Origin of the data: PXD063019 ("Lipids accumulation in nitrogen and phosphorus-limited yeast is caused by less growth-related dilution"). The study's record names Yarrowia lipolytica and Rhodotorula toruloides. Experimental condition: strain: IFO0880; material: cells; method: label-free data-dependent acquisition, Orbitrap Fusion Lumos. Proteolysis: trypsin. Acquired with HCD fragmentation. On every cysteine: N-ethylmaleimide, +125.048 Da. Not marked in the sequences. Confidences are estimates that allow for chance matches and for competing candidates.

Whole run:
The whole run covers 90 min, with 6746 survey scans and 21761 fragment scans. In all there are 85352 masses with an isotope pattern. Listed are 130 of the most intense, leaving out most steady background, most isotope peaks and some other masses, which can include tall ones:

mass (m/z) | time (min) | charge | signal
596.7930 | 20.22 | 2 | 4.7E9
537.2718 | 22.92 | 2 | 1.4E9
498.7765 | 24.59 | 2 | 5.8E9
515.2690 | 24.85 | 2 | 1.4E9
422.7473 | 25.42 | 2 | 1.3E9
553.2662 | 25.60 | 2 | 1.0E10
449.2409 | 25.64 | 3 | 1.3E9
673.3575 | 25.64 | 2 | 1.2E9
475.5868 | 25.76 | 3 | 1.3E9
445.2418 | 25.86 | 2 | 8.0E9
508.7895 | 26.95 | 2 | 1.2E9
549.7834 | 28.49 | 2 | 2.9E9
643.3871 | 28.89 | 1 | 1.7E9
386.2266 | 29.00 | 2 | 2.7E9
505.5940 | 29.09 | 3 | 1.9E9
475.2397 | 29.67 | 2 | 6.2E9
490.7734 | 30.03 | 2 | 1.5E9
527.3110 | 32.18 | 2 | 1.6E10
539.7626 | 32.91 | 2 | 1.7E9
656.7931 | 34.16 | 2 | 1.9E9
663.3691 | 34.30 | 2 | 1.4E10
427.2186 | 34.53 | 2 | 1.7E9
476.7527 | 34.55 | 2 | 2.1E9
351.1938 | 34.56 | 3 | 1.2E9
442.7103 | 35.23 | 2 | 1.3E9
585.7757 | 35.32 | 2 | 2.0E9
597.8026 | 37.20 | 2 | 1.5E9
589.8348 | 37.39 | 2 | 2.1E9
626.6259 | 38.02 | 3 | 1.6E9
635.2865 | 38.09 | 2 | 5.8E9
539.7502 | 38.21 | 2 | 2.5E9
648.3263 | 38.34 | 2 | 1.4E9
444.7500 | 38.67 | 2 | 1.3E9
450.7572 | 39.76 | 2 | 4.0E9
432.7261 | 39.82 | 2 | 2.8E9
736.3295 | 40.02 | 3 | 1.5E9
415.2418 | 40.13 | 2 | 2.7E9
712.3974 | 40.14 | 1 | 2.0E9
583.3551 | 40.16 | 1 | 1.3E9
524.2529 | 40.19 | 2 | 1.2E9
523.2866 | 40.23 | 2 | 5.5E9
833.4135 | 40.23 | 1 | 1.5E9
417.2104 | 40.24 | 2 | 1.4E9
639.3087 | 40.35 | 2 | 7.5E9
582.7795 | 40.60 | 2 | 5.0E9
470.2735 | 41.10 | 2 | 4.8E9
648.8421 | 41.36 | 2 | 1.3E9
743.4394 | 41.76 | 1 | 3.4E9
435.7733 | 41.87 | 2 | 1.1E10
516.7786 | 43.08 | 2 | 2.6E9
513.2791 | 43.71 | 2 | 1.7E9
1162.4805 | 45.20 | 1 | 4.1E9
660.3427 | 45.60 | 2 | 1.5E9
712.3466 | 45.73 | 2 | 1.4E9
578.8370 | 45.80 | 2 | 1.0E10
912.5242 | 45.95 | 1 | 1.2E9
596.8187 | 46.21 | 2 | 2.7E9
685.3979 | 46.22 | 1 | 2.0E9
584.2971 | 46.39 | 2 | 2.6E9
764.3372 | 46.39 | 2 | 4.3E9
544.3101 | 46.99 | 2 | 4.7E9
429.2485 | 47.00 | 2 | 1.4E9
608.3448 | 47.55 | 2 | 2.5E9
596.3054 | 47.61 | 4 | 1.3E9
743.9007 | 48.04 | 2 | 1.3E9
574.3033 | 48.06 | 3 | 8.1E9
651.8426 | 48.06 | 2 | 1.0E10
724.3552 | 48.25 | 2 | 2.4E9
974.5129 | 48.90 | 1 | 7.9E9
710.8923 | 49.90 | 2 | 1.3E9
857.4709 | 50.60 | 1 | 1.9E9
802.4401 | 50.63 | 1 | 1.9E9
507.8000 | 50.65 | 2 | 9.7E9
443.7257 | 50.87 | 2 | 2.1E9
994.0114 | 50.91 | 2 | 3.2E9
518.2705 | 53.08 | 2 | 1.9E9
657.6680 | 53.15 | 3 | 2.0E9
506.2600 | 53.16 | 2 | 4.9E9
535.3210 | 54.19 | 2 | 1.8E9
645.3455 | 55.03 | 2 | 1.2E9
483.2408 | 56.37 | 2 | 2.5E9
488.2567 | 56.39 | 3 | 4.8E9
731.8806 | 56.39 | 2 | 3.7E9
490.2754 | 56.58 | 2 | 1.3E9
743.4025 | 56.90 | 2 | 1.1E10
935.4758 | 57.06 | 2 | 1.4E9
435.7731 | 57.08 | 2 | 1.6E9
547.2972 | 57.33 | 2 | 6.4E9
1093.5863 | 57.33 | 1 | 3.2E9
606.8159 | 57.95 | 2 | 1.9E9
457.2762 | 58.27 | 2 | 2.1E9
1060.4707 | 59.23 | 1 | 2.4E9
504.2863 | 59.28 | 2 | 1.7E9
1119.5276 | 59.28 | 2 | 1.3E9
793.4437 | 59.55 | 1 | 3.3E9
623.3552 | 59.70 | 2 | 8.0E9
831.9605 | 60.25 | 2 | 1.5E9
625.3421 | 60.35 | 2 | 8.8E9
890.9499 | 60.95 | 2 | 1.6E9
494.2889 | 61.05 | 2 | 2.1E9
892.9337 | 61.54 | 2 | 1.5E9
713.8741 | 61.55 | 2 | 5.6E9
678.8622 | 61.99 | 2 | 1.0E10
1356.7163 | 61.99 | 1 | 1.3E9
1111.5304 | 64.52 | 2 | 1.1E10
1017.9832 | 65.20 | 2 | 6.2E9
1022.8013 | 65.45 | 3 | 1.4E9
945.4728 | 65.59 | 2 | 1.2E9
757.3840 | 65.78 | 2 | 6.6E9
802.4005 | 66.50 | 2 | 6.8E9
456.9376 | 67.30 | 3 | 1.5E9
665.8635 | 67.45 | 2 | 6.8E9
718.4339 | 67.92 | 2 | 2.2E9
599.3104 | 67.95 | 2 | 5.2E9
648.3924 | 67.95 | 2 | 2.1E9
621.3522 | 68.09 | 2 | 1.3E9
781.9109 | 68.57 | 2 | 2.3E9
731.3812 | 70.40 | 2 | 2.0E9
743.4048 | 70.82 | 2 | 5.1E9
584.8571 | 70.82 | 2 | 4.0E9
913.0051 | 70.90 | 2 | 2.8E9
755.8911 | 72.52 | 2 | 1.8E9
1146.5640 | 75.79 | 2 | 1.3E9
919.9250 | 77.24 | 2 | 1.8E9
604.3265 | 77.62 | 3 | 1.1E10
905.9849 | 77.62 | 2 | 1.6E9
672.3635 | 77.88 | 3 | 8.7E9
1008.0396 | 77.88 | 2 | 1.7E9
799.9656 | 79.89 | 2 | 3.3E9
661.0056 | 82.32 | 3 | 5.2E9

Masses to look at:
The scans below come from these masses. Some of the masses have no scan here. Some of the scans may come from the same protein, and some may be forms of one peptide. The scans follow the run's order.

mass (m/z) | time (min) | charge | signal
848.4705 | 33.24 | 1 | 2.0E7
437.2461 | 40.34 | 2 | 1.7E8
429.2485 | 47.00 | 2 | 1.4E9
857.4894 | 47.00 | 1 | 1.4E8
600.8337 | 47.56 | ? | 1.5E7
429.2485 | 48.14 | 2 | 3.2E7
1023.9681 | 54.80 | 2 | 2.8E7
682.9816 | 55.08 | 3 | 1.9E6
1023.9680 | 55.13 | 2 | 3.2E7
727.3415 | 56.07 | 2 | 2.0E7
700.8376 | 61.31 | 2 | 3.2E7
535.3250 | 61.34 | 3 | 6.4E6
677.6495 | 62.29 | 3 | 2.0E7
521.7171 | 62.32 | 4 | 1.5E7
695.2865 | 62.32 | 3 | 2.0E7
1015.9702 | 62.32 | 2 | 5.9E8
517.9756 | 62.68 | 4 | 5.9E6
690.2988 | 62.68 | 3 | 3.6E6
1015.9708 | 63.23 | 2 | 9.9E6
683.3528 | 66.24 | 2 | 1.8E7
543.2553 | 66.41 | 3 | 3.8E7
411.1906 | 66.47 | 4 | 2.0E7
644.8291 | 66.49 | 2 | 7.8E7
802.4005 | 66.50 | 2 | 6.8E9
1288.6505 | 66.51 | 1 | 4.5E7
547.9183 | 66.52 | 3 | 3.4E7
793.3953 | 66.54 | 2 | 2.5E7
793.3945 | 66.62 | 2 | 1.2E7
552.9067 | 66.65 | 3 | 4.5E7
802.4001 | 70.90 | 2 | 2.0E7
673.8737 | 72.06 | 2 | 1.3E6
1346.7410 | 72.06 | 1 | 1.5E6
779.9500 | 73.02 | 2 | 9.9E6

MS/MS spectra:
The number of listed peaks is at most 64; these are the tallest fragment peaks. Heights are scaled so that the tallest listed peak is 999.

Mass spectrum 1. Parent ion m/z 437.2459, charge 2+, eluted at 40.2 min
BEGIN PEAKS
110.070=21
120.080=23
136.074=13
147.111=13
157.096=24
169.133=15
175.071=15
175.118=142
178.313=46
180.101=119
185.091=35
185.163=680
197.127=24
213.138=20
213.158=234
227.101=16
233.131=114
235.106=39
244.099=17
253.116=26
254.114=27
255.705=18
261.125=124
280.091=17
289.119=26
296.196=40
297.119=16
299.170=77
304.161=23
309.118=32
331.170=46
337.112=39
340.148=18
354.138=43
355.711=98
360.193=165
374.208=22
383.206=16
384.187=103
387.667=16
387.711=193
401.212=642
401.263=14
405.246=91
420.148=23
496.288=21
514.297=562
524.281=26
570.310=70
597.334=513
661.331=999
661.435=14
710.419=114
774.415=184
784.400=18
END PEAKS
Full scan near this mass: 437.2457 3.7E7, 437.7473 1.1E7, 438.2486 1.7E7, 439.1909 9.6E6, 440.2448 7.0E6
Explained peaks: 175.118 is y1 +R, 304.161 is y2 +E, 401.212 is y3 +P, 514.297 is y4 +I, 661.331 is y5 +M[+15.9949], 331.170 is y5^2, 774.415 is y6 +L, 387.711 is y6^2, 213.158 is b2 +VL, 360.193 is b3 +M[+15.9949], 383.206 is y3-H2O, 384.187 is y3-NH3, 496.288 is y4-H2O, 597.334 is y5-CH4SO, 299.170 is y5-CH4SO^2, 710.419 is y6-CH4SO, 355.711 is y6-CH4SO^2, 296.196 is b3-CH4SO, 185.163 is a2, 405.246 is precursor-CH4SO^2, 227.101 is int(PE), 233.131 is int(LM[+15.9949]-CO), 261.125 is int(LM[+15.9949]), 374.208 is int(LM[+15.9949]I)
Possible sequences:
- VLM[+15.9949]IPER (99%)

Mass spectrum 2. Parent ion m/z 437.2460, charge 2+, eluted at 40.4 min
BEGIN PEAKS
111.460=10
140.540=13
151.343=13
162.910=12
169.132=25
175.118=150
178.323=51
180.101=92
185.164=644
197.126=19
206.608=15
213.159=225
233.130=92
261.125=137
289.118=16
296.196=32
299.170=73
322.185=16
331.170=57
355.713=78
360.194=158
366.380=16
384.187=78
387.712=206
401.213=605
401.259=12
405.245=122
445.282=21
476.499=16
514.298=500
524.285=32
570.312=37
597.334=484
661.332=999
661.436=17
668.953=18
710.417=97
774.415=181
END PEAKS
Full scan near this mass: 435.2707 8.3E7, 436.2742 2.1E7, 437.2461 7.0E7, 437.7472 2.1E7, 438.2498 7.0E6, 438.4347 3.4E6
The same precursor as scan 1 and at about the same time. Shared peaks include scan 1's b3, y1, y3, y4, y5, y5^2, y6 and y6^2.
Explained peaks: 175.118 is y1 +R, 401.213 is y3 +PE, 514.298 is y4 +I, 661.332 is y5 +M[+15.9949], 331.170 is y5^2, 774.415 is y6 +L, 387.712 is y6^2, 213.159 is b2 +VL, 360.194 is b3 +M[+15.9949], 384.187 is y3-NH3, 597.334 is y5-CH4SO, 299.170 is y5-CH4SO^2, 710.417 is y6-CH4SO, 355.713 is y6-CH4SO^2, 296.196 is b3-CH4SO, 185.164 is a2, 405.245 is precursor-CH4SO^2, 233.130 is int(LM[+15.9949]-CO), 261.125 is int(LM[+15.9949])
Possible sequences:
- VLM[+15.9949]IPER (99%)

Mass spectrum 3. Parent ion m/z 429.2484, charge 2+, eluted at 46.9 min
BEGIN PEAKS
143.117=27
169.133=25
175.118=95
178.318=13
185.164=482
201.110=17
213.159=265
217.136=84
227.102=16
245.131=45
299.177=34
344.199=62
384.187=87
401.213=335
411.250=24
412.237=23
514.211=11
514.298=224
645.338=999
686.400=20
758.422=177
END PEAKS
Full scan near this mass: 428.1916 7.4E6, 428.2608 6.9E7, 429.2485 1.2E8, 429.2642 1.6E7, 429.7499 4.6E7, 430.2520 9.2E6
Relative to scan 1, this peptide measures about 16.00 Da lighter. Recurring here: that scan's b2, y1, y3 and y4. Moved by the same mass: scan 1's b3 to 344.199, y5 to 645.338, y6 to 758.422.
Explained peaks: 175.118 is y1 +R, 401.213 is y3 +PE, 514.298 is y4 +I, 645.338 is y5 +M, 758.422 is y6 +L, 213.159 is b2 +VL, 344.199 is b3 +M, 384.187 is y3-NH3, 185.164 is a2, 217.136 is int(LM-CO), 227.102 is int(PE), 245.131 is int(LM)
Possible sequences:
- VLMIPER (99%)

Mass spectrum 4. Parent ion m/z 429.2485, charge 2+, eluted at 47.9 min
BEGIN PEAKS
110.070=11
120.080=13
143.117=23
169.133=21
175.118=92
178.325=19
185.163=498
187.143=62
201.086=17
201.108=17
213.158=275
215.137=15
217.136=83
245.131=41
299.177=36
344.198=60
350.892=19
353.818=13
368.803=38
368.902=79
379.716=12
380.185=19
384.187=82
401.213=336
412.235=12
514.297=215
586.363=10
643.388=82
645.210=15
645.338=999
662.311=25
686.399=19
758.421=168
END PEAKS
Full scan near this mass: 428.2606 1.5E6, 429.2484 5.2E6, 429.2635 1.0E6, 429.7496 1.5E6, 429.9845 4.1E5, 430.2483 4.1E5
Same precursor as scan 3. The peaks in common include that scan's b2, b3, y1, y3, y4, y5 and y6.
Explained peaks: 175.118 is y1 +R, 401.213 is y3 +PE, 514.297 is y4 +I, 645.338 is y5 +M, 758.421 is y6 +L, 379.716 is y6^2, 213.158 is b2 +VL, 344.198 is b3 +M, 384.187 is y3-NH3, 185.163 is a2, 217.136 is int(LM-CO), 245.131 is int(LM)
Possible sequences:
- VLMIPER (99%)

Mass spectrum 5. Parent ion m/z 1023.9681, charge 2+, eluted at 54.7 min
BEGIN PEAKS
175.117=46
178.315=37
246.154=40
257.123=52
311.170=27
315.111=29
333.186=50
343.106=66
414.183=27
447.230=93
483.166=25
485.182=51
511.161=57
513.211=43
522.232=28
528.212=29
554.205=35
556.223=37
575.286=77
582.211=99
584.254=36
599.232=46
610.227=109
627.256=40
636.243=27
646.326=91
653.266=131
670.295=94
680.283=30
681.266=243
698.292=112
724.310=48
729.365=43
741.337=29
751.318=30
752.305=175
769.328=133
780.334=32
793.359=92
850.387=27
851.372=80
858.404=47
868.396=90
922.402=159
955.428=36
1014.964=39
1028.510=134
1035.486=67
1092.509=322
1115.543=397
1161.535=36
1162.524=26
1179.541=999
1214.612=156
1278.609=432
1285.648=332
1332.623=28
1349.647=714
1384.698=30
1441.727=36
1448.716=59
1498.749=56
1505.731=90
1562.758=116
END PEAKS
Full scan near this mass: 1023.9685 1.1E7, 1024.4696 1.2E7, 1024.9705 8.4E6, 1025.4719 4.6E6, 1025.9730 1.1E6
Explained peaks: 175.117 is y1 +R, 246.154 is y2 +A, 333.186 is y3 +S, 447.230 is y4 +N, 575.286 is y5 +Q, 646.326 is y6 +A, 793.359 is y7 +M[+15.9949], 922.402 is y8 +E, 1035.486 is y9 +L, 1092.509 is y10 +G, 1179.541 is y11 +S, 1278.609 is y12 +V, 1349.647 is y13 +A, 1448.716 is y14 +V, 1505.731 is y15 +G, 1562.758 is y16 +G, 257.123 is b3 +AAN, 485.182 is b4 +C, 698.292 is b7 +GGV, 769.328 is b8 +A, 868.396 is b9 +V, 955.428 is b10 +S, 729.365 is y7-CH4SO, 858.404 is y8-CH4SO, 1028.510 is y10-CH4SO, 1115.543 is y11-CH4SO, 1161.535 is y11-H2O, 1214.612 is y12-CH4SO, 1285.648 is y13-CH4SO, 1332.623 is y13-NH3, 1441.727 is y15-CH4SO, 1498.749 is y16-CH4SO, 680.283 is b7-H2O, 681.266 is b7-NH3, 751.318 is b8-H2O, 752.305 is b8-NH3, 850.387 is b9-H2O, 851.372 is b9-NH3, 670.295 is a7, 741.337 is a8, 1014.964 is precursor-H2O^2, 315.111 is int(NC-CO), 343.106 is int(NC)
Possible sequences:
- AANCGGVAVSGLEM[+15.9949]AQNSAR (99%)

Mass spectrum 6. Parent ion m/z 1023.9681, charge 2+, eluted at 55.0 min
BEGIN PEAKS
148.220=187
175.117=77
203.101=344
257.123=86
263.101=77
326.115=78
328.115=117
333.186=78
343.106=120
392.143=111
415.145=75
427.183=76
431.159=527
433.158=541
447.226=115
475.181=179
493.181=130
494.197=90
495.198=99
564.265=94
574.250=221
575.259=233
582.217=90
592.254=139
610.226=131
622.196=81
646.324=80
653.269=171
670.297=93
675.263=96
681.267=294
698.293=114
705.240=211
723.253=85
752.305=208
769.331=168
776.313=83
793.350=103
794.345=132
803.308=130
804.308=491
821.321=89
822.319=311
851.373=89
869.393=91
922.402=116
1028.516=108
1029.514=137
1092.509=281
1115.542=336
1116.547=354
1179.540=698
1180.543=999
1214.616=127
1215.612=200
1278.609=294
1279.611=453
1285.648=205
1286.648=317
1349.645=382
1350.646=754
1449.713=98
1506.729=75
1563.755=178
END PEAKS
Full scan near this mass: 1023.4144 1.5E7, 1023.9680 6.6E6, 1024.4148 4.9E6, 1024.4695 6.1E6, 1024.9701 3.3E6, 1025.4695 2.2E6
The same precursor as scan 5 and at about the same time. Shared peaks include that scan's y4, y6, y7, y8, y10, y11, y12 and y13.
Explained peaks: 175.117 is y1 +R, 333.186 is y3 +SA, 447.226 is y4 +N, 646.324 is y6 +AQ, 793.350 is y7 +M[+15.9949], 922.402 is y8 +E, 1092.509 is y10 +GL, 1179.540 is y11 +S, 1278.609 is y12 +V, 1349.645 is y13 +A, 257.123 is b3 +AAN, 698.293 is b7, 769.331 is b8 +A, 1028.516 is y10-CH4SO, 1115.542 is y11-CH4SO, 1214.616 is y12-CH4SO, 1285.648 is y13-CH4SO, 681.267 is b7-NH3, 752.305 is b8-NH3, 851.373 is b9-NH3, 670.297 is a7, 343.106 is int(CGG), 1029.514 is y10-CH4SO 13C, 1116.547 is y11-CH4SO 13C, 1180.543 is y11 13C, 1279.611 is y12 13C, 1286.648 is y13-CH4SO 13C
Possible sequences:
- AANCGGVAVSGLEM[+15.9949]AQNSAR (99%)

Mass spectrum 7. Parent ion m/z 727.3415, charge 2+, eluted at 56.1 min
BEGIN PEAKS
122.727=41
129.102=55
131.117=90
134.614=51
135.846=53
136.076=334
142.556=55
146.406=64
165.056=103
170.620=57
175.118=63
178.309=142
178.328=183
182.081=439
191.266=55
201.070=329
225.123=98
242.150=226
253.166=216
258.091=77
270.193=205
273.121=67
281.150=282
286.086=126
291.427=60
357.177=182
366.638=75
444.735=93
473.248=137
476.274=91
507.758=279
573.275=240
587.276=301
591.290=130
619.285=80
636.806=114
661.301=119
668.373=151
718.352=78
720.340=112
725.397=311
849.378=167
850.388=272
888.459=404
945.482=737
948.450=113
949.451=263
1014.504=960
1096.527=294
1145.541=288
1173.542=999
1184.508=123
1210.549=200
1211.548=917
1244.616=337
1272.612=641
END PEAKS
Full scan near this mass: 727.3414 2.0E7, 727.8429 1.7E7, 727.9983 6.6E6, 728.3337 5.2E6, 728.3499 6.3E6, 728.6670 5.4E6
Explained peaks: 182.081 is y1 +Y, 281.150 is y2 +V, 1184.508 is y10, 270.193 is b2 +IR, 668.373 is b6, 725.397 is b7 +G, 888.459 is b8 +Y, 444.735 is b8^2, 945.482 is b9 +G, 473.248 is b9^2, 1173.542 is b10 +C, 587.276 is b10^2, 1272.612 is b11 +V, 636.806 is b11^2, 253.166 is b2-NH3, 1145.541 is a10, 1244.616 is a11, 258.091 is int(GC-CO), 286.086 is int(GC), 136.076 is immonium Y
Possible sequences:
- IRPEATGYGCVY (99%)

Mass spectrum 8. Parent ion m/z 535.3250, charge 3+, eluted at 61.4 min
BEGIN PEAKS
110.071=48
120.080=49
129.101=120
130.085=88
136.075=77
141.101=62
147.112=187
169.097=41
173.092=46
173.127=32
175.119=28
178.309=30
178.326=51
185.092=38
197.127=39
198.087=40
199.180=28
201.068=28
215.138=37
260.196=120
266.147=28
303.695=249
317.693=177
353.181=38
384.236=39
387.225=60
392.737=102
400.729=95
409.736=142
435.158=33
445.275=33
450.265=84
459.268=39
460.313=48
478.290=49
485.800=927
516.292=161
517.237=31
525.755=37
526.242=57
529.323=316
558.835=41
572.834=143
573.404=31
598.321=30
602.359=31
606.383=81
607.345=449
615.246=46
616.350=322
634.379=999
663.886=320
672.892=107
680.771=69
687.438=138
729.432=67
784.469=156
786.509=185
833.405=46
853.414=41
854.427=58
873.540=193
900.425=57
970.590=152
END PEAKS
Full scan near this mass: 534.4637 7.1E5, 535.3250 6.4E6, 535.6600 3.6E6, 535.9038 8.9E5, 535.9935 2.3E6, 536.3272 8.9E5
Explained peaks: 147.112 is y1 +K, 260.196 is y2 +L, 460.313 is y4 +SI, 687.438 is y6 +NL, 786.509 is y7 +V, 873.540 is y8 +S, 970.590 is y9 +P, 485.800 is y9^2, 384.236 is b4, 634.379 is b6 +LH, 317.693 is b6^2, 409.736 is b8^2 +PS, 459.268 is b9^2 +V, 516.292 is b10^2 +N, 572.834 is b11^2 +L, 616.350 is b12^2 +S, 672.892 is b13^2 +I, 729.432 is b14^2 +L, 129.101 is y1-H2O, 130.085 is y1-NH3, 602.359 is y11-NH3^2, 400.729 is b8-H2O^2, 450.265 is b9-H2O^2, 607.345 is b12-H2O^2, 663.886 is b13-H2O^2, 606.383 is a6, 529.323 is precursor-H2O^3, 185.092 is int(PS), 598.321 is int(PSVNLS), 110.071 is immonium H
Possible sequences:
- GGLRLHPSVNLSILK (99%)

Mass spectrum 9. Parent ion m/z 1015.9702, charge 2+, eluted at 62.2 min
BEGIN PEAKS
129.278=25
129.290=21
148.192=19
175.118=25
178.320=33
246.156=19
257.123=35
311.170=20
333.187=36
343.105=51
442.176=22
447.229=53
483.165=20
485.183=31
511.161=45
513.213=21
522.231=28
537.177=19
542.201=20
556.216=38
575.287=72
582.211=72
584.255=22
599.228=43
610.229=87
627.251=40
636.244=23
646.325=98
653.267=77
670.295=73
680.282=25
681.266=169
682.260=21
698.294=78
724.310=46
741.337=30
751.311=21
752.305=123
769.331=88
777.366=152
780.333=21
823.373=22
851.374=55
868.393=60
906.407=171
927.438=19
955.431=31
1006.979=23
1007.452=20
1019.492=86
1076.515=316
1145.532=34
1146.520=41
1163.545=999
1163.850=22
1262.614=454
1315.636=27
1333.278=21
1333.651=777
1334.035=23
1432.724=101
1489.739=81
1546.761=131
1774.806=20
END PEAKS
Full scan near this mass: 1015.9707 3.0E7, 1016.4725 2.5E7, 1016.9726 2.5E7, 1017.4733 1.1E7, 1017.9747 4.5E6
Compared with scan 5, the neutral mass is about 16.00 Da lighter. The peaks in common include scan 5's b9, b10, y1, y2, y3, y4, y5 and y6. Shifted by that mass: that scan's y7 to 777.366, y8 to 906.407, y9 to 1019.492, y10 to 1076.515, y11 to 1163.545.
Explained peaks: 175.118 is y1 +R, 246.156 is y2 +A, 333.187 is y3 +S, 447.229 is y4 +N, 575.287 is y5 +Q, 646.325 is y6 +A, 777.366 is y7 +M, 906.407 is y8 +E, 1019.492 is y9 +L, 1076.515 is y10 +G, 1163.545 is y11 +S, 1262.614 is y12 +V, 1333.651 is y13 +A, 1432.724 is y14 +V, 1489.739 is y15 +G, 1546.761 is y16 +G, 1774.806 is y17 +C, 257.123 is b3 +AAN, 485.183 is b4 +C, 542.201 is b5 +G, 599.228 is b6 +G, 698.294 is b7 +V, 769.331 is b8 +A, 868.393 is b9 +V, 955.431 is b10 +S, 1145.532 is y11-H2O, 1146.520 is y11-NH3, 1315.636 is y13-H2O, 680.282 is b7-H2O, 681.266 is b7-NH3, 751.311 is b8-H2O, 752.305 is b8-NH3, 851.374 is b9-NH3, 670.295 is a7, 741.337 is a8, 927.438 is a10, 1007.452 is precursor-NH3^2, 343.105 is int(NC), 442.176 is int(CGGV)
Possible sequences:
- AANCGGVAVSGLEMAQNSAR (99%)

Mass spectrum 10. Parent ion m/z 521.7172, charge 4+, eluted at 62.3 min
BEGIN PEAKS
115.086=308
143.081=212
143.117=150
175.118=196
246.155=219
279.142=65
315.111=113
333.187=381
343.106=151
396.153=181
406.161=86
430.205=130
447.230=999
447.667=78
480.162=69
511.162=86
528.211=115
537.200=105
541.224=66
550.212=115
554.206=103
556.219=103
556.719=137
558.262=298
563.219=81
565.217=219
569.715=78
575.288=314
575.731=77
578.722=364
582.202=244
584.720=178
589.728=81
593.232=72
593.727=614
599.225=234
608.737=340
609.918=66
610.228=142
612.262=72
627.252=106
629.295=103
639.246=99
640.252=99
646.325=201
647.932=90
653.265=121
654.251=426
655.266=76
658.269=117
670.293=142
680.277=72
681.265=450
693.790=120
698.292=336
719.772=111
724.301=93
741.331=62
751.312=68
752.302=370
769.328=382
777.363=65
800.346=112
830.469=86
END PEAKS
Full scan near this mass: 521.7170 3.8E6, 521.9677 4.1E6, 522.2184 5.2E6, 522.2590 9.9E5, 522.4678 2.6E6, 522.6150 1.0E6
Relative to scan 9, the neutral mass is about 52.91 Da heavier. The peaks in common include that scan's b8, y1, y2, y3, y4, y5, y6 and y7.
Explained peaks: 175.118 is y1 +R, 246.155 is y2 +A, 333.187 is y3 +S, 447.230 is y4 +N, 575.288 is y5 +Q, 646.325 is y6 +A, 777.363 is y7 +M, 480.162 is y8^2 +E[+52.9115], 565.217 is y10^2 +GL, 608.737 is y11^2 +S, 658.269 is y12^2 +V, 693.790 is y13^2 +A, 800.346 is y16^2 +GGV, 143.081 is b2 +AA, 599.225 is b6, 698.292 is b7 +V, 769.328 is b8 +A, 430.205 is y4-NH3, 558.262 is y5-NH3, 279.142 is y5-H2O^2, 629.295 is y6-NH3, 556.219 is y10-H2O^2, 582.202 is b6-NH3, 680.277 is b7-H2O, 681.265 is b7-NH3, 751.312 is b8-H2O, 752.302 is b8-NH3, 115.086 is a2, 670.293 is a7, 741.331 is a8, 315.111 is int(NC-CO), 343.106 is int(NC), 556.719 is y10-H2O^2 13C
Possible sequences:
- AANCGGVAVSGLEMAQNSAR with an iron(III) ion in place of three protons (+52.911 Da) (unlocalised) (90%)

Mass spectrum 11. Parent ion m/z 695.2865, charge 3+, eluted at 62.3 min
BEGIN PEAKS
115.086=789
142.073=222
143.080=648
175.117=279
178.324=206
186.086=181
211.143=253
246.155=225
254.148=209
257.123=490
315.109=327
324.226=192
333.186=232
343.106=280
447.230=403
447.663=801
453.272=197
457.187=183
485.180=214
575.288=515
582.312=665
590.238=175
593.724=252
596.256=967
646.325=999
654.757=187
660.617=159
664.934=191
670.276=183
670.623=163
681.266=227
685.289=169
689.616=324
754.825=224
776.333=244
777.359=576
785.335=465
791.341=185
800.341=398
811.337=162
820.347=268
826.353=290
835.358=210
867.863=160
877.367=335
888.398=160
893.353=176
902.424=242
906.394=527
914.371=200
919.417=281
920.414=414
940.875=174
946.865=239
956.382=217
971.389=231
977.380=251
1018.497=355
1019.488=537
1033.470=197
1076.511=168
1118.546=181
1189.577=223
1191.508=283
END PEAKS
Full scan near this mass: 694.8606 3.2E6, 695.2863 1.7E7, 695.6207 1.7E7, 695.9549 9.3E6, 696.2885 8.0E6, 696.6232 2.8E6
Same neutral mass and time as scan 10, whose b2, y2, y3, y4, y5, y6, y7 and y16^2 are here too. So this is probably the same peptide, though this scan can't settle it alone.
Explained peaks: none made
Possible sequences: no confident match

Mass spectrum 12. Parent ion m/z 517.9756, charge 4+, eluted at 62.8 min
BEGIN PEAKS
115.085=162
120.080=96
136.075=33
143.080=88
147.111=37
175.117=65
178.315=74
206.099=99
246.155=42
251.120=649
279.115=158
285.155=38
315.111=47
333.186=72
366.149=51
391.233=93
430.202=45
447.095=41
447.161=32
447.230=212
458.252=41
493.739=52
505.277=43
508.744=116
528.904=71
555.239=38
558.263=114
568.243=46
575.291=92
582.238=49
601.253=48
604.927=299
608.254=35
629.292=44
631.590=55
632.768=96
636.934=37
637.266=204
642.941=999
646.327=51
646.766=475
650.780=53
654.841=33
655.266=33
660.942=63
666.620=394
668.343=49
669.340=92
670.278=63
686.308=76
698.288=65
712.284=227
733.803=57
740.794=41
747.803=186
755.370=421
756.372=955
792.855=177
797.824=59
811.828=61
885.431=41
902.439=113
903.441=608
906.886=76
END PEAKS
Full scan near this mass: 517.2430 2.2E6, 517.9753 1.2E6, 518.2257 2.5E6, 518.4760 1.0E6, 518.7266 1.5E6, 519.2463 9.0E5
Compared with scan 9, the neutral mass is about 37.95 Da heavier. Shared peaks include scan 9's b7, y1, y2, y3, y4, y5 and y6.
Explained peaks: 175.117 is y1 +R, 246.155 is y2 +A, 333.186 is y3 +S, 447.230 is y4 +N, 575.291 is y5 +Q, 646.327 is y6 +A, 601.253 is y11^2, 650.780 is y12^2 +V, 686.308 is y13^2 +A, 792.855 is y16^2 +GGV, 906.886 is y17^2 +C, 143.080 is b2 +AA, 698.288 is b7, 430.202 is y4-NH3, 558.263 is y5-NH3, 629.292 is y6-NH3, 115.085 is a2
Possible sequences:
- AANCGGVAVSGLEMAQNSAR plus a calcium ion in place of two protons (+37.947 Da), site not determined (90%)

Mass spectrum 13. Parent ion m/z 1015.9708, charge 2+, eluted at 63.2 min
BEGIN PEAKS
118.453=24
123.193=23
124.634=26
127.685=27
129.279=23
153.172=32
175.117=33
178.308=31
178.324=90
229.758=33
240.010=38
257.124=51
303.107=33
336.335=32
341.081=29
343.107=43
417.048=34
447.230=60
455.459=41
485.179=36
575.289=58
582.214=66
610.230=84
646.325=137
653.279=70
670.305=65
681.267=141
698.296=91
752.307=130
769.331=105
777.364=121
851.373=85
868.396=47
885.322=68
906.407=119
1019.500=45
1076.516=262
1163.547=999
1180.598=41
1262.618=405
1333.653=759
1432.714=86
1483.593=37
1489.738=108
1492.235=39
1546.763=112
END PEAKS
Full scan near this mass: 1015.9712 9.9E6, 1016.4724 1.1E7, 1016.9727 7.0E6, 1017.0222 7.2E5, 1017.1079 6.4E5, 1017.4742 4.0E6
The same precursor as scan 9. Recurring here: that scan's y9, y10, y11, y12, y13, y14, y15 and y16.
Explained peaks: 175.117 is y1 +R, 447.230 is y4 +NSA, 575.289 is y5 +Q, 646.325 is y6 +A, 777.364 is y7 +M, 906.407 is y8 +E, 1019.500 is y9 +L, 1076.516 is y10 +G, 1163.547 is y11 +S, 1262.618 is y12 +V, 1333.653 is y13 +A, 1432.714 is y14 +V, 1489.738 is y15 +G, 1546.763 is y16 +G, 257.124 is b3 +AAN, 485.179 is b4 +C, 698.296 is b7 +GGV, 769.331 is b8 +A, 868.396 is b9 +V, 681.267 is b7-NH3, 752.307 is b8-NH3, 851.373 is b9-NH3, 343.107 is int(NC)
Possible sequences:
- AANCGGVAVSGLEMAQNSAR (99%)

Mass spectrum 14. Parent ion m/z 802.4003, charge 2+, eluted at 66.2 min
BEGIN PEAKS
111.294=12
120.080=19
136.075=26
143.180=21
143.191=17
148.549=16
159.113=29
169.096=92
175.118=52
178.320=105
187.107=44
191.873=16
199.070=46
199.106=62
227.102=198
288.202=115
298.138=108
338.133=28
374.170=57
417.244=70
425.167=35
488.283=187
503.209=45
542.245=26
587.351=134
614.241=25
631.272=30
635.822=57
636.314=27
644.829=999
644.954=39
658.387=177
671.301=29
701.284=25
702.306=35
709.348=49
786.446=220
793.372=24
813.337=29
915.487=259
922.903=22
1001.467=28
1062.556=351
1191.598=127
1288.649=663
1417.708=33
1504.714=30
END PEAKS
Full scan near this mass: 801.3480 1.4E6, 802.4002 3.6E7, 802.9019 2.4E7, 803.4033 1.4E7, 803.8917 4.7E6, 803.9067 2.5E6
Explained peaks: 175.118 is y1 +R, 288.202 is y2 +I, 417.244 is y3 +E, 488.283 is y4 +A, 587.351 is y5 +V, 658.387 is y6 +A, 786.446 is y7 +Q, 915.487 is y8 +E, 1062.556 is y9 +F, 1191.598 is y10 +E, 1288.649 is y11 +P, 644.829 is y11^2, 709.348 is y12^2 +E, 1504.714 is y13 +S, 187.107 is b2 +VS, 542.245 is b5 +EPE, 635.822 is y11-H2O^2, 636.314 is y11-NH3^2, 169.096 is b2-H2O, 298.138 is b3-H2O, 671.301 is b6-H2O, 159.113 is a2, 199.106 is int(EP-CO), 227.102 is int(EP), 374.170 is int(PEF), 503.209 is int(EPEF), 631.272 is int(PEFEQ), 702.306 is int(PEFEQA), 120.080 is immonium F
Possible sequences:
- VSEPEFEQAVAEIR (99%)

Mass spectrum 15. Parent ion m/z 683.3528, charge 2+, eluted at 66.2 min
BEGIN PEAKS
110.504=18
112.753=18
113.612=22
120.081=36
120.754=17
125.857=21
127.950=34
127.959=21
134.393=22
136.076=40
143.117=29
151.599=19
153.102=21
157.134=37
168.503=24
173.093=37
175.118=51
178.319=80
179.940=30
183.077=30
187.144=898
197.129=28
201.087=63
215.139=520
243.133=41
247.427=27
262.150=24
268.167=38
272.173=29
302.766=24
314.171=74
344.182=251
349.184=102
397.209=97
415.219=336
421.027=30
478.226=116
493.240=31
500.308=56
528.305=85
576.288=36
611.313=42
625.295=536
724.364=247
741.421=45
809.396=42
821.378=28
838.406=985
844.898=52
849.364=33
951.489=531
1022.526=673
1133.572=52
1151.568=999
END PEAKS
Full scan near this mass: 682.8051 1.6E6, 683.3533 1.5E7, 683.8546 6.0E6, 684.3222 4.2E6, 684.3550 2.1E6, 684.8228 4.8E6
Explained peaks: 175.118 is y1 +R, 262.150 is y2 +S, 349.184 is y3 +S, 478.226 is y4 +E, 625.295 is y5 +F, 724.364 is y6 +V, 838.406 is y7 +N, 951.489 is y8 +I, 1022.526 is y9 +A, 1151.568 is y10 +E, 576.288 is y10^2, 215.139 is b2 +TL, 344.182 is b3 +E, 415.219 is b4 +A, 528.305 is b5 +I, 741.421 is b7 +NV, 821.378 is y7-NH3, 197.129 is b2-H2O, 397.209 is b4-H2O, 187.144 is a2, 500.308 is a5, 173.093 is int(EA-CO), 183.077 is int(EA-H2O), 201.087 is int(EA), 243.133 is int(LE), 314.171 is int(LEA), 120.081 is immonium F
Possible sequences:
- TLEAINVFESSR (99%)

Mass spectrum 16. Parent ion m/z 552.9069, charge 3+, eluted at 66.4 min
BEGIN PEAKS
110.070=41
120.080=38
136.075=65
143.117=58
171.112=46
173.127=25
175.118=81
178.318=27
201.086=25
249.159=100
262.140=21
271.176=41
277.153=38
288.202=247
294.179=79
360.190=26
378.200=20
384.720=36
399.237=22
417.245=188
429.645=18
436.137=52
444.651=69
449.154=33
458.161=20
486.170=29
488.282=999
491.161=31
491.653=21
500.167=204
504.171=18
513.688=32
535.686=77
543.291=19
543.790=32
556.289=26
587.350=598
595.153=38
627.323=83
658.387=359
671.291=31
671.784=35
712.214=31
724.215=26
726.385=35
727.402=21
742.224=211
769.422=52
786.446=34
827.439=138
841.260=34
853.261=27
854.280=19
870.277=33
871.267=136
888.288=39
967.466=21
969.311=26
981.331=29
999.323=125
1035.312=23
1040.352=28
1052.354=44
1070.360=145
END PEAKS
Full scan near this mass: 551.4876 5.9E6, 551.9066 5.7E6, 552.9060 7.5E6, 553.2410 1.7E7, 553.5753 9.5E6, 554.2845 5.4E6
Against scan 14, this peptide measures about 52.91 Da heavier. Shared peaks include scan 14's y1, y2, y3, y4, y5, y6 and y7. Moved by the same mass, divided by the ion's charge: scan 14's b5 to 595.153, y11^2 to 671.291.
Explained peaks: 175.118 is y1 +R, 288.202 is y2 +I, 417.245 is y3 +E, 488.282 is y4 +A, 587.350 is y5 +V, 294.179 is y5^2, 658.387 is y6 +A, 786.446 is y7 +Q, 671.291 is y11^2, 595.153 is b5, 742.224 is b6 +F, 871.267 is b7 +E, 999.323 is b8 +Q, 1070.360 is b9 +A, 271.176 is y2-NH3, 399.237 is y3-H2O, 769.422 is y7-NH3, 384.720 is y7-H2O^2, 724.215 is b6-H2O, 853.261 is b7-H2O, 1052.354 is b9-H2O, 143.117 is int(AV-CO), 171.112 is int(AV), 201.086 is int(AE), 120.080 is immonium F
Possible sequences:
- VSEPEFEQAVAEIR with an iron(III) ion in place of three protons (+52.911 Da); the site is not settled (90%)

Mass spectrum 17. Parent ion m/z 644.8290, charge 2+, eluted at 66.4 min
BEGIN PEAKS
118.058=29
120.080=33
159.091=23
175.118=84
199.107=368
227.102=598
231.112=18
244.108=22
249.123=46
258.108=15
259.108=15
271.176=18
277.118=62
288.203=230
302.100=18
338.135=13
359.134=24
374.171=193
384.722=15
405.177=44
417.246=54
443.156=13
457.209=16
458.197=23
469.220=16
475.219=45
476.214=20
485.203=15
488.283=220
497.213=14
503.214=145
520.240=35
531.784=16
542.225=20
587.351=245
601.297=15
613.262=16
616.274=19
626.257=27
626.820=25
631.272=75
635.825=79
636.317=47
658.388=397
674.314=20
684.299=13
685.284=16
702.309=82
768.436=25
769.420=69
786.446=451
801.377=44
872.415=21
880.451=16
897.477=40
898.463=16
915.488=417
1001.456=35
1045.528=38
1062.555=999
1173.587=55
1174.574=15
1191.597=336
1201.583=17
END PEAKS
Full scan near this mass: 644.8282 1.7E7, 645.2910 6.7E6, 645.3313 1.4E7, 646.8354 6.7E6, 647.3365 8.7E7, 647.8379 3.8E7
Against scan 14, this peptide measures about 315.14 Da lighter. The two peak together, so the shorter may have broken off the longer in the ion source. The peaks in common include that scan's y3, y4, y5, y6, y7, y8, y9 and y10. Moved by the same mass: that scan's b5 to 227.102 (b2 here).
Explained peaks: 175.118 is y1 +R, 288.203 is y2 +I, 417.246 is y3 +E, 488.283 is y4 +A, 587.351 is y5 +V, 658.388 is y6 +A, 786.446 is y7 +Q, 915.488 is y8 +E, 1062.555 is y9 +F, 531.784 is y9^2, 1191.597 is y10 +E, 227.102 is b2 +PE, 374.171 is b3 +F, 503.214 is b4 +E, 631.272 is b5 +Q, 702.309 is b6 +A, 801.377 is b7 +V, 872.415 is b8 +A, 1001.456 is b9 +E, 271.176 is y2-NH3, 768.436 is y7-H2O, 769.420 is y7-NH3, 384.722 is y7-H2O^2, 897.477 is y8-H2O, 898.463 is y8-NH3, 1045.528 is y9-NH3, 1173.587 is y10-H2O, 1174.574 is y10-NH3, 485.203 is b4-H2O, 613.262 is b5-H2O, 684.299 is b6-H2O, 685.284 is b6-NH3, 199.107 is a2, 475.219 is a4, 674.314 is a6, 635.825 is precursor-H2O^2, 636.317 is precursor-NH3^2, 249.123 is int(EF-CO), 258.108 is int(EQ), 259.108 is int(EF-H2O), 277.118 is int(EF), 405.177 is int(FEQ), 476.214 is int(FEQA), 120.080 is immonium F
Possible sequences:
- PEFEQAVAEIR (99%)

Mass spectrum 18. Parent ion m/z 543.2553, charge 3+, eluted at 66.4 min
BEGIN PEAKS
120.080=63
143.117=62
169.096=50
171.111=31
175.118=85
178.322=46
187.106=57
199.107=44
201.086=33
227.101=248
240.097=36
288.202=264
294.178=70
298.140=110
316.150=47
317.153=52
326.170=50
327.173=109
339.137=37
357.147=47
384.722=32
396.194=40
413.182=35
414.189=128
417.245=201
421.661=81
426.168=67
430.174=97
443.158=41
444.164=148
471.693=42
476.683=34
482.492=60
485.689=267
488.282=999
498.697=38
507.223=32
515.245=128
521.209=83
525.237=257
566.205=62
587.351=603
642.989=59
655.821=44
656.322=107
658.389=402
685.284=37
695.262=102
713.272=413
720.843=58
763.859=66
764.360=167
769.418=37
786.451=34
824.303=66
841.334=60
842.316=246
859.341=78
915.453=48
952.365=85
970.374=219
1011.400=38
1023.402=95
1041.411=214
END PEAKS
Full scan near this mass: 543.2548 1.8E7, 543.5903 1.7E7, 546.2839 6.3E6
Relative to scan 14, this peptide measures about 23.96 Da heavier. The peaks in common include scan 14's b2, y1, y2, y3, y4, y5, y6 and y7. Moved by the same mass: that scan's b5 to 566.205.
Explained peaks: 175.118 is y1 +R, 288.202 is y2 +I, 417.245 is y3 +E, 488.282 is y4 +A, 587.351 is y5 +V, 294.178 is y5^2, 658.389 is y6 +A, 786.451 is y7 +Q, 187.106 is b2 +VS, 316.150 is b3 +E, 566.205 is b5 +PE[+23.9581], 713.272 is b6 +F, 842.316 is b7 +E, 970.374 is b8 +Q, 1041.411 is b9 +A, 769.418 is y7-NH3, 384.722 is y7-H2O^2, 169.096 is b2-H2O, 298.140 is b3-H2O, 695.262 is b6-H2O, 824.303 is b7-H2O, 952.365 is b8-H2O, 1023.402 is b9-H2O, 143.117 is int(AV-CO), 171.111 is int(AV), 199.107 is int(EP-CO), 201.086 is int(AE), 227.101 is int(EP), 120.080 is immonium F
Possible sequences:
- VSEPEFEQAVAEIR + an aluminium ion in place of three protons (+23.958 Da) (site open) (90%)

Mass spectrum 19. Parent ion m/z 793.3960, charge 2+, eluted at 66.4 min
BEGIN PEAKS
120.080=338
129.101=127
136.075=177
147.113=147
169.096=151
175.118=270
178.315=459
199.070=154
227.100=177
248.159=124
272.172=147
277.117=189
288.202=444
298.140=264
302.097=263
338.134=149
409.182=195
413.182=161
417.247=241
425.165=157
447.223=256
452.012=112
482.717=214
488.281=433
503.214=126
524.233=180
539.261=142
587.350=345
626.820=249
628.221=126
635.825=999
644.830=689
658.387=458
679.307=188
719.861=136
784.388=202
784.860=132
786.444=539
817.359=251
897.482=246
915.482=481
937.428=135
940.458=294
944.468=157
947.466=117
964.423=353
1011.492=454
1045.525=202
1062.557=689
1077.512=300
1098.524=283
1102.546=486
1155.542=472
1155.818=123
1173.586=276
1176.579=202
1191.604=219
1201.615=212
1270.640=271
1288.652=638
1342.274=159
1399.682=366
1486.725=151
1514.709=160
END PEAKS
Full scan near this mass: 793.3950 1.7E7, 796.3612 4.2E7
Relative to scan 14, this peptide measures about 18.01 Da lighter. The peaks in common include that scan's y5, y6, y7, y8, y9, y10, y11 and y11^2. Shifted by that mass: scan 14's b2 to 169.096, b5 to 524.233, y13 to 1486.725.
Explained peaks: 175.118 is y1 +R, 288.202 is y2 +I, 417.247 is y3 +E, 488.281 is y4 +A, 587.350 is y5 +V, 658.387 is y6 +A, 786.444 is y7 +Q, 915.482 is y8 +E, 1062.557 is y9 +F, 1191.604 is y10 +E, 1288.652 is y11 +P, 644.830 is y11^2, 1486.725 is y13 +S[-18.0106]E, 169.096 is b2 +VS[-18.0106], 298.140 is b3 +E, 524.233 is b5 +PE, 1098.524 is b10, 897.482 is y8-H2O, 1045.525 is y9-NH3, 1173.586 is y10-H2O, 1270.640 is y11-H2O, 635.825 is y11-H2O^2, 1399.682 is y12-H2O, 784.388 is precursor-H2O^2, 199.070 is int(S[-18.0106]E), 227.100 is int(EP), 277.117 is int(EF), 425.165 is int(S[-18.0106]EPE), 503.214 is int(EPEF), 120.080 is immonium F
Possible sequences:
- VS[-18.0106]EPEFEQAVAEIR (50%)
- VSE[-18.0106]PEFEQAVAEIR (35%)
The doubt is over which residue is modified.

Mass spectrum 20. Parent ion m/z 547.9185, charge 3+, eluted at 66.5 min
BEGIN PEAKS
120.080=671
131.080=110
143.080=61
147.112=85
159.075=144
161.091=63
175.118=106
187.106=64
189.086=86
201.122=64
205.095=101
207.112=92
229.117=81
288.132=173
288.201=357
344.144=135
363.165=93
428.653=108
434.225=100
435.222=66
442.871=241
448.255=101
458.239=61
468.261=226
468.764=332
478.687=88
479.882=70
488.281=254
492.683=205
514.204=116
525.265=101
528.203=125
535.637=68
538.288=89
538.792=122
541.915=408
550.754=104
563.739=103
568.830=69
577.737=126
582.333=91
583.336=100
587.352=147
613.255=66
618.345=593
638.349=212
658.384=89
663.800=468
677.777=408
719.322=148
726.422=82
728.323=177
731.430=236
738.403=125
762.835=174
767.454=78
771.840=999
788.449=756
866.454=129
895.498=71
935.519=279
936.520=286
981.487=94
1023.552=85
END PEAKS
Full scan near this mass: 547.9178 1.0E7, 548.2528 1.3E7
Compared with scan 14, this peptide measures about 37.95 Da heavier. Shared peaks include scan 14's b2, y1, y2, y4, y5 and y6. Moved by the same mass, divided by the ion's charge: scan 14's y11^2 to 663.800, y12^2 to 728.323.
Explained peaks: 175.118 is y1 +R, 288.201 is y2 +I, 488.281 is y4 +AE, 587.352 is y5 +V, 658.384 is y6 +A, 550.754 is y9^2 +FE[+37.9469]Q, 663.800 is y11^2 +PE, 442.871 is y11^3, 728.323 is y12^2 +E, 771.840 is y13^2 +S, 187.106 is b2 +VS, 719.322 is y12-H2O^2, 762.835 is y13-H2O^2, 541.915 is precursor-H2O^3, 120.080 is immonium F
Possible sequences:
- VSEPEFEQAVAEIR with a calcium ion in place of two protons (+37.947 Da); the site is not settled (90%)

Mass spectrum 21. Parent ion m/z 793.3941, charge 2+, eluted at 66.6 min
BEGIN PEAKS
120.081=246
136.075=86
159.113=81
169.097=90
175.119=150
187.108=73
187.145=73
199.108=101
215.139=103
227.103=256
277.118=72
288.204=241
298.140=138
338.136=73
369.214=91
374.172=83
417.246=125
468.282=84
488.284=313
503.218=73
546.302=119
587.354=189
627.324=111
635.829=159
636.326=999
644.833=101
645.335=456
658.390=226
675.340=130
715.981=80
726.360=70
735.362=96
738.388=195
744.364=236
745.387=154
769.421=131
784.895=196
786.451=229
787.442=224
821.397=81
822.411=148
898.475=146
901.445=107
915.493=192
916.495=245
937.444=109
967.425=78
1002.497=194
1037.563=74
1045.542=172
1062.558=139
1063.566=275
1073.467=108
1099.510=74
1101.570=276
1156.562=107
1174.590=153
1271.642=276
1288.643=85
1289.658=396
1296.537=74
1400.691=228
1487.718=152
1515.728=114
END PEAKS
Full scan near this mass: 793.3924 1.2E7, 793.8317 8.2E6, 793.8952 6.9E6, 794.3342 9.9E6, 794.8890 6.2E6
Compared with scan 14, this peptide measures about 18.01 Da lighter. Shared peaks include scan 14's y4, y5, y6, y7, y8, y9, y11 and y11^2.
Explained peaks: 175.119 is y1 +R, 288.204 is y2 +I, 417.246 is y3 +E, 488.284 is y4 +A, 587.354 is y5 +V, 658.390 is y6 +A, 786.451 is y7 +Q, 915.493 is y8 +E, 1062.558 is y9 +F, 1288.643 is y11 +PE, 644.833 is y11^2, 187.108 is b2 +VS, 298.140 is b3 +E[-18.0106], 769.421 is y7-NH3, 898.475 is y8-NH3, 1045.542 is y9-NH3, 1271.642 is y11-NH3, 635.829 is y11-H2O^2, 636.326 is y11-NH3^2, 169.097 is b2-H2O, 159.113 is a2, 199.108 is int(PE-CO), 227.103 is int(PE), 277.118 is int(EF), 338.136 is int(E[-18.0106]PE), 374.172 is int(PEF), 503.218 is int(PEFE), 120.081 is immonium F
Possible sequences:
- VSE[-18.0106]PEFEQAVAEIR (70%)
- VSEPE[-18.0106]FEQAVAEIR (15%)
- VS[-18.0106]EPEFEQAVAEIR (5%)
The doubt is over which residue is modified.

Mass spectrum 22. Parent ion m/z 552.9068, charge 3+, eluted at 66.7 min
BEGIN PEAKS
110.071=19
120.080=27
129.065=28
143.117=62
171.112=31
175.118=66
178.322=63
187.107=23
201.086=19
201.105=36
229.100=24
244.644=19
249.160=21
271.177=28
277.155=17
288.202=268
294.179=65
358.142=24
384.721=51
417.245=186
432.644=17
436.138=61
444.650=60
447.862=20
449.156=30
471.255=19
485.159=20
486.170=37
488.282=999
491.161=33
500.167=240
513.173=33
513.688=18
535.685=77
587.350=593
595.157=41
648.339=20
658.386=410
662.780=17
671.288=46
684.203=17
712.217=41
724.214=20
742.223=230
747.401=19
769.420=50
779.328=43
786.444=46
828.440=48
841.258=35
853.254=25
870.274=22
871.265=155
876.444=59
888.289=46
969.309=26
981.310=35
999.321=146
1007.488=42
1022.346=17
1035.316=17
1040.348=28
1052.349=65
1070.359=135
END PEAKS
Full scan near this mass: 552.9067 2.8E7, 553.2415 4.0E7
The same precursor as scan 16 and at about the same time. Shared peaks include that scan's y2, y3, y4, y5, y5^2, y6, y7 and y11^2.
Explained peaks: 175.118 is y1 +R, 288.202 is y2 +I, 417.245 is y3 +E, 488.282 is y4 +A, 244.644 is y4^2, 587.350 is y5 +V, 294.179 is y5^2, 658.386 is y6 +A, 786.444 is y7 +Q, 671.288 is y11^2, 447.862 is y11^3, 779.328 is y13^2 +SE, 187.107 is b2 +VS, 595.157 is b5 +EPE[+52.9115], 742.223 is b6 +F, 871.265 is b7 +E, 999.321 is b8 +Q, 1070.359 is b9 +A, 271.177 is y2-NH3, 471.255 is y4-NH3, 769.420 is y7-NH3, 384.721 is y7-H2O^2, 724.214 is b6-H2O, 853.254 is b7-H2O, 981.310 is b8-H2O, 1052.349 is b9-H2O, 143.117 is int(AV-CO), 171.112 is int(AV), 201.086 is int(AE), 120.080 is immonium F
Possible sequences:
- VSEPEFEQAVAEIR, carrying an iron(III) ion in place of three protons (+52.911 Da) at an undetermined site (90%)

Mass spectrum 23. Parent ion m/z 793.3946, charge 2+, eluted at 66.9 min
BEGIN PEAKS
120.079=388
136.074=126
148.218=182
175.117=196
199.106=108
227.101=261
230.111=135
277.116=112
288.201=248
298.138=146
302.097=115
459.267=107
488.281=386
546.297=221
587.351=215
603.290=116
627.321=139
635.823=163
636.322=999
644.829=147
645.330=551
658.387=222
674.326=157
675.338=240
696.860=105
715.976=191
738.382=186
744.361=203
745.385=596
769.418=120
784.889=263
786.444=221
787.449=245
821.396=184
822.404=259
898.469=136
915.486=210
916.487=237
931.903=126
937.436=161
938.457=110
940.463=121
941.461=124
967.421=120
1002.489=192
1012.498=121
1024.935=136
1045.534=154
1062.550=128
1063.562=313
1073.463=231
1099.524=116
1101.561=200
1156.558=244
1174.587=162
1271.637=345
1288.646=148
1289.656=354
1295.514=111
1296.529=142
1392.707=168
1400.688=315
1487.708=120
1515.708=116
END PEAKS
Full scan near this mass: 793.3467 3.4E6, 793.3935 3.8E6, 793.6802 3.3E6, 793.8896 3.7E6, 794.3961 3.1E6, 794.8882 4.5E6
Explained peaks: none made
Possible sequences: none found

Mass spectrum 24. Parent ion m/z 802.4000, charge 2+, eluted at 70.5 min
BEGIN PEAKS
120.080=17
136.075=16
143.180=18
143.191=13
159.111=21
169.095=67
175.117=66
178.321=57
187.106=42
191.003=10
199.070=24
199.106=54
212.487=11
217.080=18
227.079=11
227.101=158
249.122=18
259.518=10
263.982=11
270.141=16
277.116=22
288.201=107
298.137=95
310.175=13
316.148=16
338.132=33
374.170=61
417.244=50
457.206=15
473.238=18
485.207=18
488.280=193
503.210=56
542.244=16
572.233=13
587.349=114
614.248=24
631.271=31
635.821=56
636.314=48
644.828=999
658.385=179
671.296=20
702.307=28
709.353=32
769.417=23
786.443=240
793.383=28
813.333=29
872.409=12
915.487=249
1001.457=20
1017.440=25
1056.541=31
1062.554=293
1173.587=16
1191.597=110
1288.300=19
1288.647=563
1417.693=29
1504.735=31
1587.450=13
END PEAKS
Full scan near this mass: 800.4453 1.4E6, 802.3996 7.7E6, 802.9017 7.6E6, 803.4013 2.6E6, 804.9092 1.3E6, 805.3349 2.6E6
The same precursor as scan 14, but 4 min later. The peaks in common include that scan's y7, y8, y9, y10, y11, y11^2, y12^2 and y13.
Explained peaks: 175.117 is y1 +R, 288.201 is y2 +I, 417.244 is y3 +E, 488.280 is y4 +A, 587.349 is y5 +V, 658.385 is y6 +A, 786.443 is y7 +Q, 915.487 is y8 +E, 1062.554 is y9 +F, 1191.597 is y10 +E, 1288.647 is y11 +P, 644.828 is y11^2, 1417.693 is y12 +E, 709.353 is y12^2, 1504.735 is y13 +S, 187.106 is b2 +VS, 316.148 is b3 +E, 542.244 is b5 +PE, 1017.440 is b9, 769.417 is y7-NH3, 1173.587 is y10-H2O, 635.821 is y11-H2O^2, 636.314 is y11-NH3^2, 169.095 is b2-H2O, 298.137 is b3-H2O, 671.296 is b6-H2O, 159.111 is a2, 199.070 is int(SE-H2O), 199.106 is int(EP-CO), 217.080 is int(SE), 227.101 is int(EP), 249.122 is int(EF-CO), 277.116 is int(EF), 374.170 is int(PEF), 503.210 is int(EPEF), 631.271 is int(PEFEQ), 702.307 is int(PEFEQA), 120.080 is immonium F
Possible sequences:
- VSEPEFEQAVAEIR (99%)

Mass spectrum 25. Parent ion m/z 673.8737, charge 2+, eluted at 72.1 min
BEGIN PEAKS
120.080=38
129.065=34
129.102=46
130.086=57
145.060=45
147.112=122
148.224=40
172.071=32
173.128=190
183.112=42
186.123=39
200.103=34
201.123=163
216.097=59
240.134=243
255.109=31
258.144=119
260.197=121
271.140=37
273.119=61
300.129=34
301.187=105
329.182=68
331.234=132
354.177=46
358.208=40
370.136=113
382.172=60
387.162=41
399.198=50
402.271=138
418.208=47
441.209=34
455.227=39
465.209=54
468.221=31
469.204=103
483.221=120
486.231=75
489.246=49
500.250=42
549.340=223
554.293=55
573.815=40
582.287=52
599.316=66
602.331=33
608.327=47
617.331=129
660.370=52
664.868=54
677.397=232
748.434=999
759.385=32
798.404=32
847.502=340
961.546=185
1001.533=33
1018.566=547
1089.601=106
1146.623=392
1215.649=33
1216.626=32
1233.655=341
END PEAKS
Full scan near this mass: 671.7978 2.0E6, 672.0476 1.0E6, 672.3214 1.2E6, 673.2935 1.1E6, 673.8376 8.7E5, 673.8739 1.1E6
Explained peaks: 147.112 is y1 +K, 260.197 is y2 +L, 331.234 is y3 +A, 402.271 is y4 +A, 549.340 is y5 +F, 677.397 is y6 +Q, 748.434 is y7 +A, 847.502 is y8 +V, 961.546 is y9 +N, 1018.566 is y10 +G, 1089.601 is y11 +A, 1146.623 is y12 +G, 573.815 is y12^2, 1233.655 is y13 +S, 617.331 is y13^2, 201.123 is b2 +IS, 258.144 is b3 +G, 329.182 is b4 +A, 500.250 is b6 +GN, 599.316 is b7 +V, 798.404 is b9 +AQ, 129.102 is y1-H2O, 130.086 is y1-NH3, 660.370 is y6-NH3, 1001.533 is y10-NH3, 1215.649 is y13-H2O, 1216.626 is y13-NH3, 608.327 is y13-H2O^2, 183.112 is b2-H2O, 240.134 is b3-H2O, 483.221 is b6-NH3, 582.287 is b7-NH3, 173.128 is a2, 301.187 is a4, 664.868 is precursor-H2O^2, 129.065 is int(GA), 145.060 is int(SG), 172.071 is int(GN), 200.103 is int(AQ), 216.097 is int(SGA), 271.140 is int(GNV), 273.119 is int(SGAG), 300.129 is int(GAGN), 418.208 is int(AQFA), 120.080 is immonium F
Possible sequences:
- ISGAGNVAQFAALK (99%)

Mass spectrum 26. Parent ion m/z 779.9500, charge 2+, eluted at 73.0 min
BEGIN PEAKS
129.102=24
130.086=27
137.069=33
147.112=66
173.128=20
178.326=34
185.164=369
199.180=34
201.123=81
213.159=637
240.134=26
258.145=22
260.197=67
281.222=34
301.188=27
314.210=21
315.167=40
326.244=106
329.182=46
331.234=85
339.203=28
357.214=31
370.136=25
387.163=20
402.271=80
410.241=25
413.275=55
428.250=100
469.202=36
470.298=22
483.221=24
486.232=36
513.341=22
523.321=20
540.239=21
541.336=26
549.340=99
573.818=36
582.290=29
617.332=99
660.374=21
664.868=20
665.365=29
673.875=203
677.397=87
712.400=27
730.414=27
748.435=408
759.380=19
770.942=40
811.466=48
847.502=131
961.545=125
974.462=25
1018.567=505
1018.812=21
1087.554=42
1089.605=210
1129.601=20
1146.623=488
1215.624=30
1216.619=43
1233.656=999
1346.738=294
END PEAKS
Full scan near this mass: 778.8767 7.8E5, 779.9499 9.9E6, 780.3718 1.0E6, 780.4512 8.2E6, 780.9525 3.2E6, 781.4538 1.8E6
Compared with scan 25, the neutral mass is about 212.15 Da heavier. Recurring here: scan 25's y8, y9, y10, y11, y12, y12^2, y13 and y13^2. Shifted by that mass: that scan's b2 to 413.275 (b4 here), b3 to 470.298 (b5 here), b4 to 541.336 (b6 here), b6 to 712.400 (b8 here), b7 to 811.466 (b9 here).
Explained peaks: 147.112 is y1 +K, 260.197 is y2 +L, 331.234 is y3 +A, 402.271 is y4 +A, 549.340 is y5 +F, 677.397 is y6 +Q, 748.435 is y7 +A, 847.502 is y8 +V, 961.545 is y9 +N, 1018.567 is y10 +G, 1089.605 is y11 +A, 1146.623 is y12 +G, 573.818 is y12^2, 1233.656 is y13 +S, 617.332 is y13^2, 1346.738 is y14 +I, 673.875 is y14^2, 730.414 is y15^2 +L, 213.159 is b2 +VL, 326.244 is b3 +I, 413.275 is b4 +S, 470.298 is b5 +G, 541.336 is b6 +A, 712.400 is b8 +GN, 811.466 is b9 +V, 129.102 is y1-H2O, 130.086 is y1-NH3, 314.210 is y3-NH3, 660.374 is y6-NH3, 1129.601 is y12-NH3, 664.868 is y14-H2O^2, 665.365 is y14-NH3^2, 523.321 is b6-H2O, 185.164 is a2, 513.341 is a6, 770.942 is precursor-H2O^2, 173.128 is int(IS-CO), 201.123 is int(IS), 240.134 is int(ISG-H2O), 258.145 is int(ISG), 329.182 is int(ISGA)
Possible sequences:
- VLISGAGNVAQFAALK (99%)

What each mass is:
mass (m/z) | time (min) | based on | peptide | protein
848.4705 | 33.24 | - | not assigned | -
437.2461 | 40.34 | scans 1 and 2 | VLM[+15.9949]IPER | Glutamate dehydrogenase (A0A2T0AFQ8)
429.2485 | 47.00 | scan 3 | VLMIPER | Glutamate dehydrogenase (A0A2T0AFQ8)
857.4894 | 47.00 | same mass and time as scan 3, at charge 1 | VLMIPER | Glutamate dehydrogenase (A0A2T0AFQ8)
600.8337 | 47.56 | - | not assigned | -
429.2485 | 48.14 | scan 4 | VLMIPER | Glutamate dehydrogenase (A0A2T0AFQ8)
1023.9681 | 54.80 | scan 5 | AANCGGVAVSGLEM[+15.9949]AQNSAR | Glutamate dehydrogenase (A0A2T0AFQ8)
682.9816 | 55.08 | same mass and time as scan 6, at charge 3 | AANCGGVAVSGLEM[+15.9949]AQNSAR | Glutamate dehydrogenase (A0A2T0AFQ8)
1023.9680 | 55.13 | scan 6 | AANCGGVAVSGLEM[+15.9949]AQNSAR | Glutamate dehydrogenase (A0A2T0AFQ8)
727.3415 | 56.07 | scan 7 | IRPEATGYGCVY | Glutamate dehydrogenase (A0A2T0AFQ8)
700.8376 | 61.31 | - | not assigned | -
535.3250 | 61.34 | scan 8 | GGLRLHPSVNLSILK | Glutamate dehydrogenase (A0A2T0AFQ8)
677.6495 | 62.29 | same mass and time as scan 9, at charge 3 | AANCGGVAVSGLEMAQNSAR | Glutamate dehydrogenase (A0A2T0AFQ8)
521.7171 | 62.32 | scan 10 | AANCGGVAVSGLEMAQNSAR + an iron(III) ion in place of three protons (+52.911 Da) (site open) | Glutamate dehydrogenase (A0A2T0AFQ8)
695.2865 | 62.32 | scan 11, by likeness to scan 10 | AANCGGVAVSGLEMAQNSAR + an iron(III) ion in place of three protons (+52.911 Da) (site open) | Glutamate dehydrogenase (A0A2T0AFQ8)
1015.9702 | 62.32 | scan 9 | AANCGGVAVSGLEMAQNSAR | Glutamate dehydrogenase (A0A2T0AFQ8)
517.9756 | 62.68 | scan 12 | AANCGGVAVSGLEMAQNSAR with a calcium ion in place of two protons (+37.947 Da); the site is not settled | Glutamate dehydrogenase (A0A2T0AFQ8)
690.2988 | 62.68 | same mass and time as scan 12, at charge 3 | AANCGGVAVSGLEMAQNSAR + a calcium ion in place of two protons (+37.947 Da) (site open) | Glutamate dehydrogenase (A0A2T0AFQ8)
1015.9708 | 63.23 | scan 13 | AANCGGVAVSGLEMAQNSAR | Glutamate dehydrogenase (A0A2T0AFQ8)
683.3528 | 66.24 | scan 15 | TLEAINVFESSR | Glutamate dehydrogenase (A0A2T0AFQ8)
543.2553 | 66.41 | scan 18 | VSEPEFEQAVAEIR with an aluminium ion in place of three protons (+23.958 Da) (unlocalised) | Glutamate dehydrogenase (A0A2T0AFQ8)
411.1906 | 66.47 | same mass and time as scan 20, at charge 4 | VSEPEFEQAVAEIR, carrying a calcium ion in place of two protons (+37.947 Da) at an undetermined site | Glutamate dehydrogenase (A0A2T0AFQ8)
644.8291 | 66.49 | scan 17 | PEFEQAVAEIR | Glutamate dehydrogenase (A0A2T0AFQ8)
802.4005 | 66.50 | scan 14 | VSEPEFEQAVAEIR | Glutamate dehydrogenase (A0A2T0AFQ8)
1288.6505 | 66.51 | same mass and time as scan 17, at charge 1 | PEFEQAVAEIR | Glutamate dehydrogenase (A0A2T0AFQ8)
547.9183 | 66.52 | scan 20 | VSEPEFEQAVAEIR plus a calcium ion in place of two protons (+37.947 Da), site not determined | Glutamate dehydrogenase (A0A2T0AFQ8)
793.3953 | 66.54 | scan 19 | VS[-18.0106]EPEFEQAVAEIR (site uncertain) | Glutamate dehydrogenase (A0A2T0AFQ8)
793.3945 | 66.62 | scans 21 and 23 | VSE[-18.0106]PEFEQAVAEIR (site uncertain) | Glutamate dehydrogenase (A0A2T0AFQ8)
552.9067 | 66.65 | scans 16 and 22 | VSEPEFEQAVAEIR and an iron(III) ion in place of three protons (+52.911 Da), position not fixed by the fragments | Glutamate dehydrogenase (A0A2T0AFQ8)
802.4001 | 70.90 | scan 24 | VSEPEFEQAVAEIR | Glutamate dehydrogenase (A0A2T0AFQ8)
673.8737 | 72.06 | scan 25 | ISGAGNVAQFAALK | Glutamate dehydrogenase (A0A2T0AFQ8)
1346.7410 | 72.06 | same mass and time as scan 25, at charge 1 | ISGAGNVAQFAALK | Glutamate dehydrogenase (A0A2T0AFQ8)
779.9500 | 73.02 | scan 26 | VLISGAGNVAQFAALK | Glutamate dehydrogenase (A0A2T0AFQ8)

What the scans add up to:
- Scans 1, 2, 3, 4, 5, 6, 7, 8, 9, 10, 12, 13, 14, 15, 16, 17, 18, 19, 20, 21, 22, 24, 25 and 26: 9 peptides of Glutamate dehydrogenase (AAT19DRAFT_12248, A0A2T0AFQ8). These scans cover residues 9-22, 41-47, 74-88, 187-198, 217-232, 337-348 and 363-382 of its 444 residues.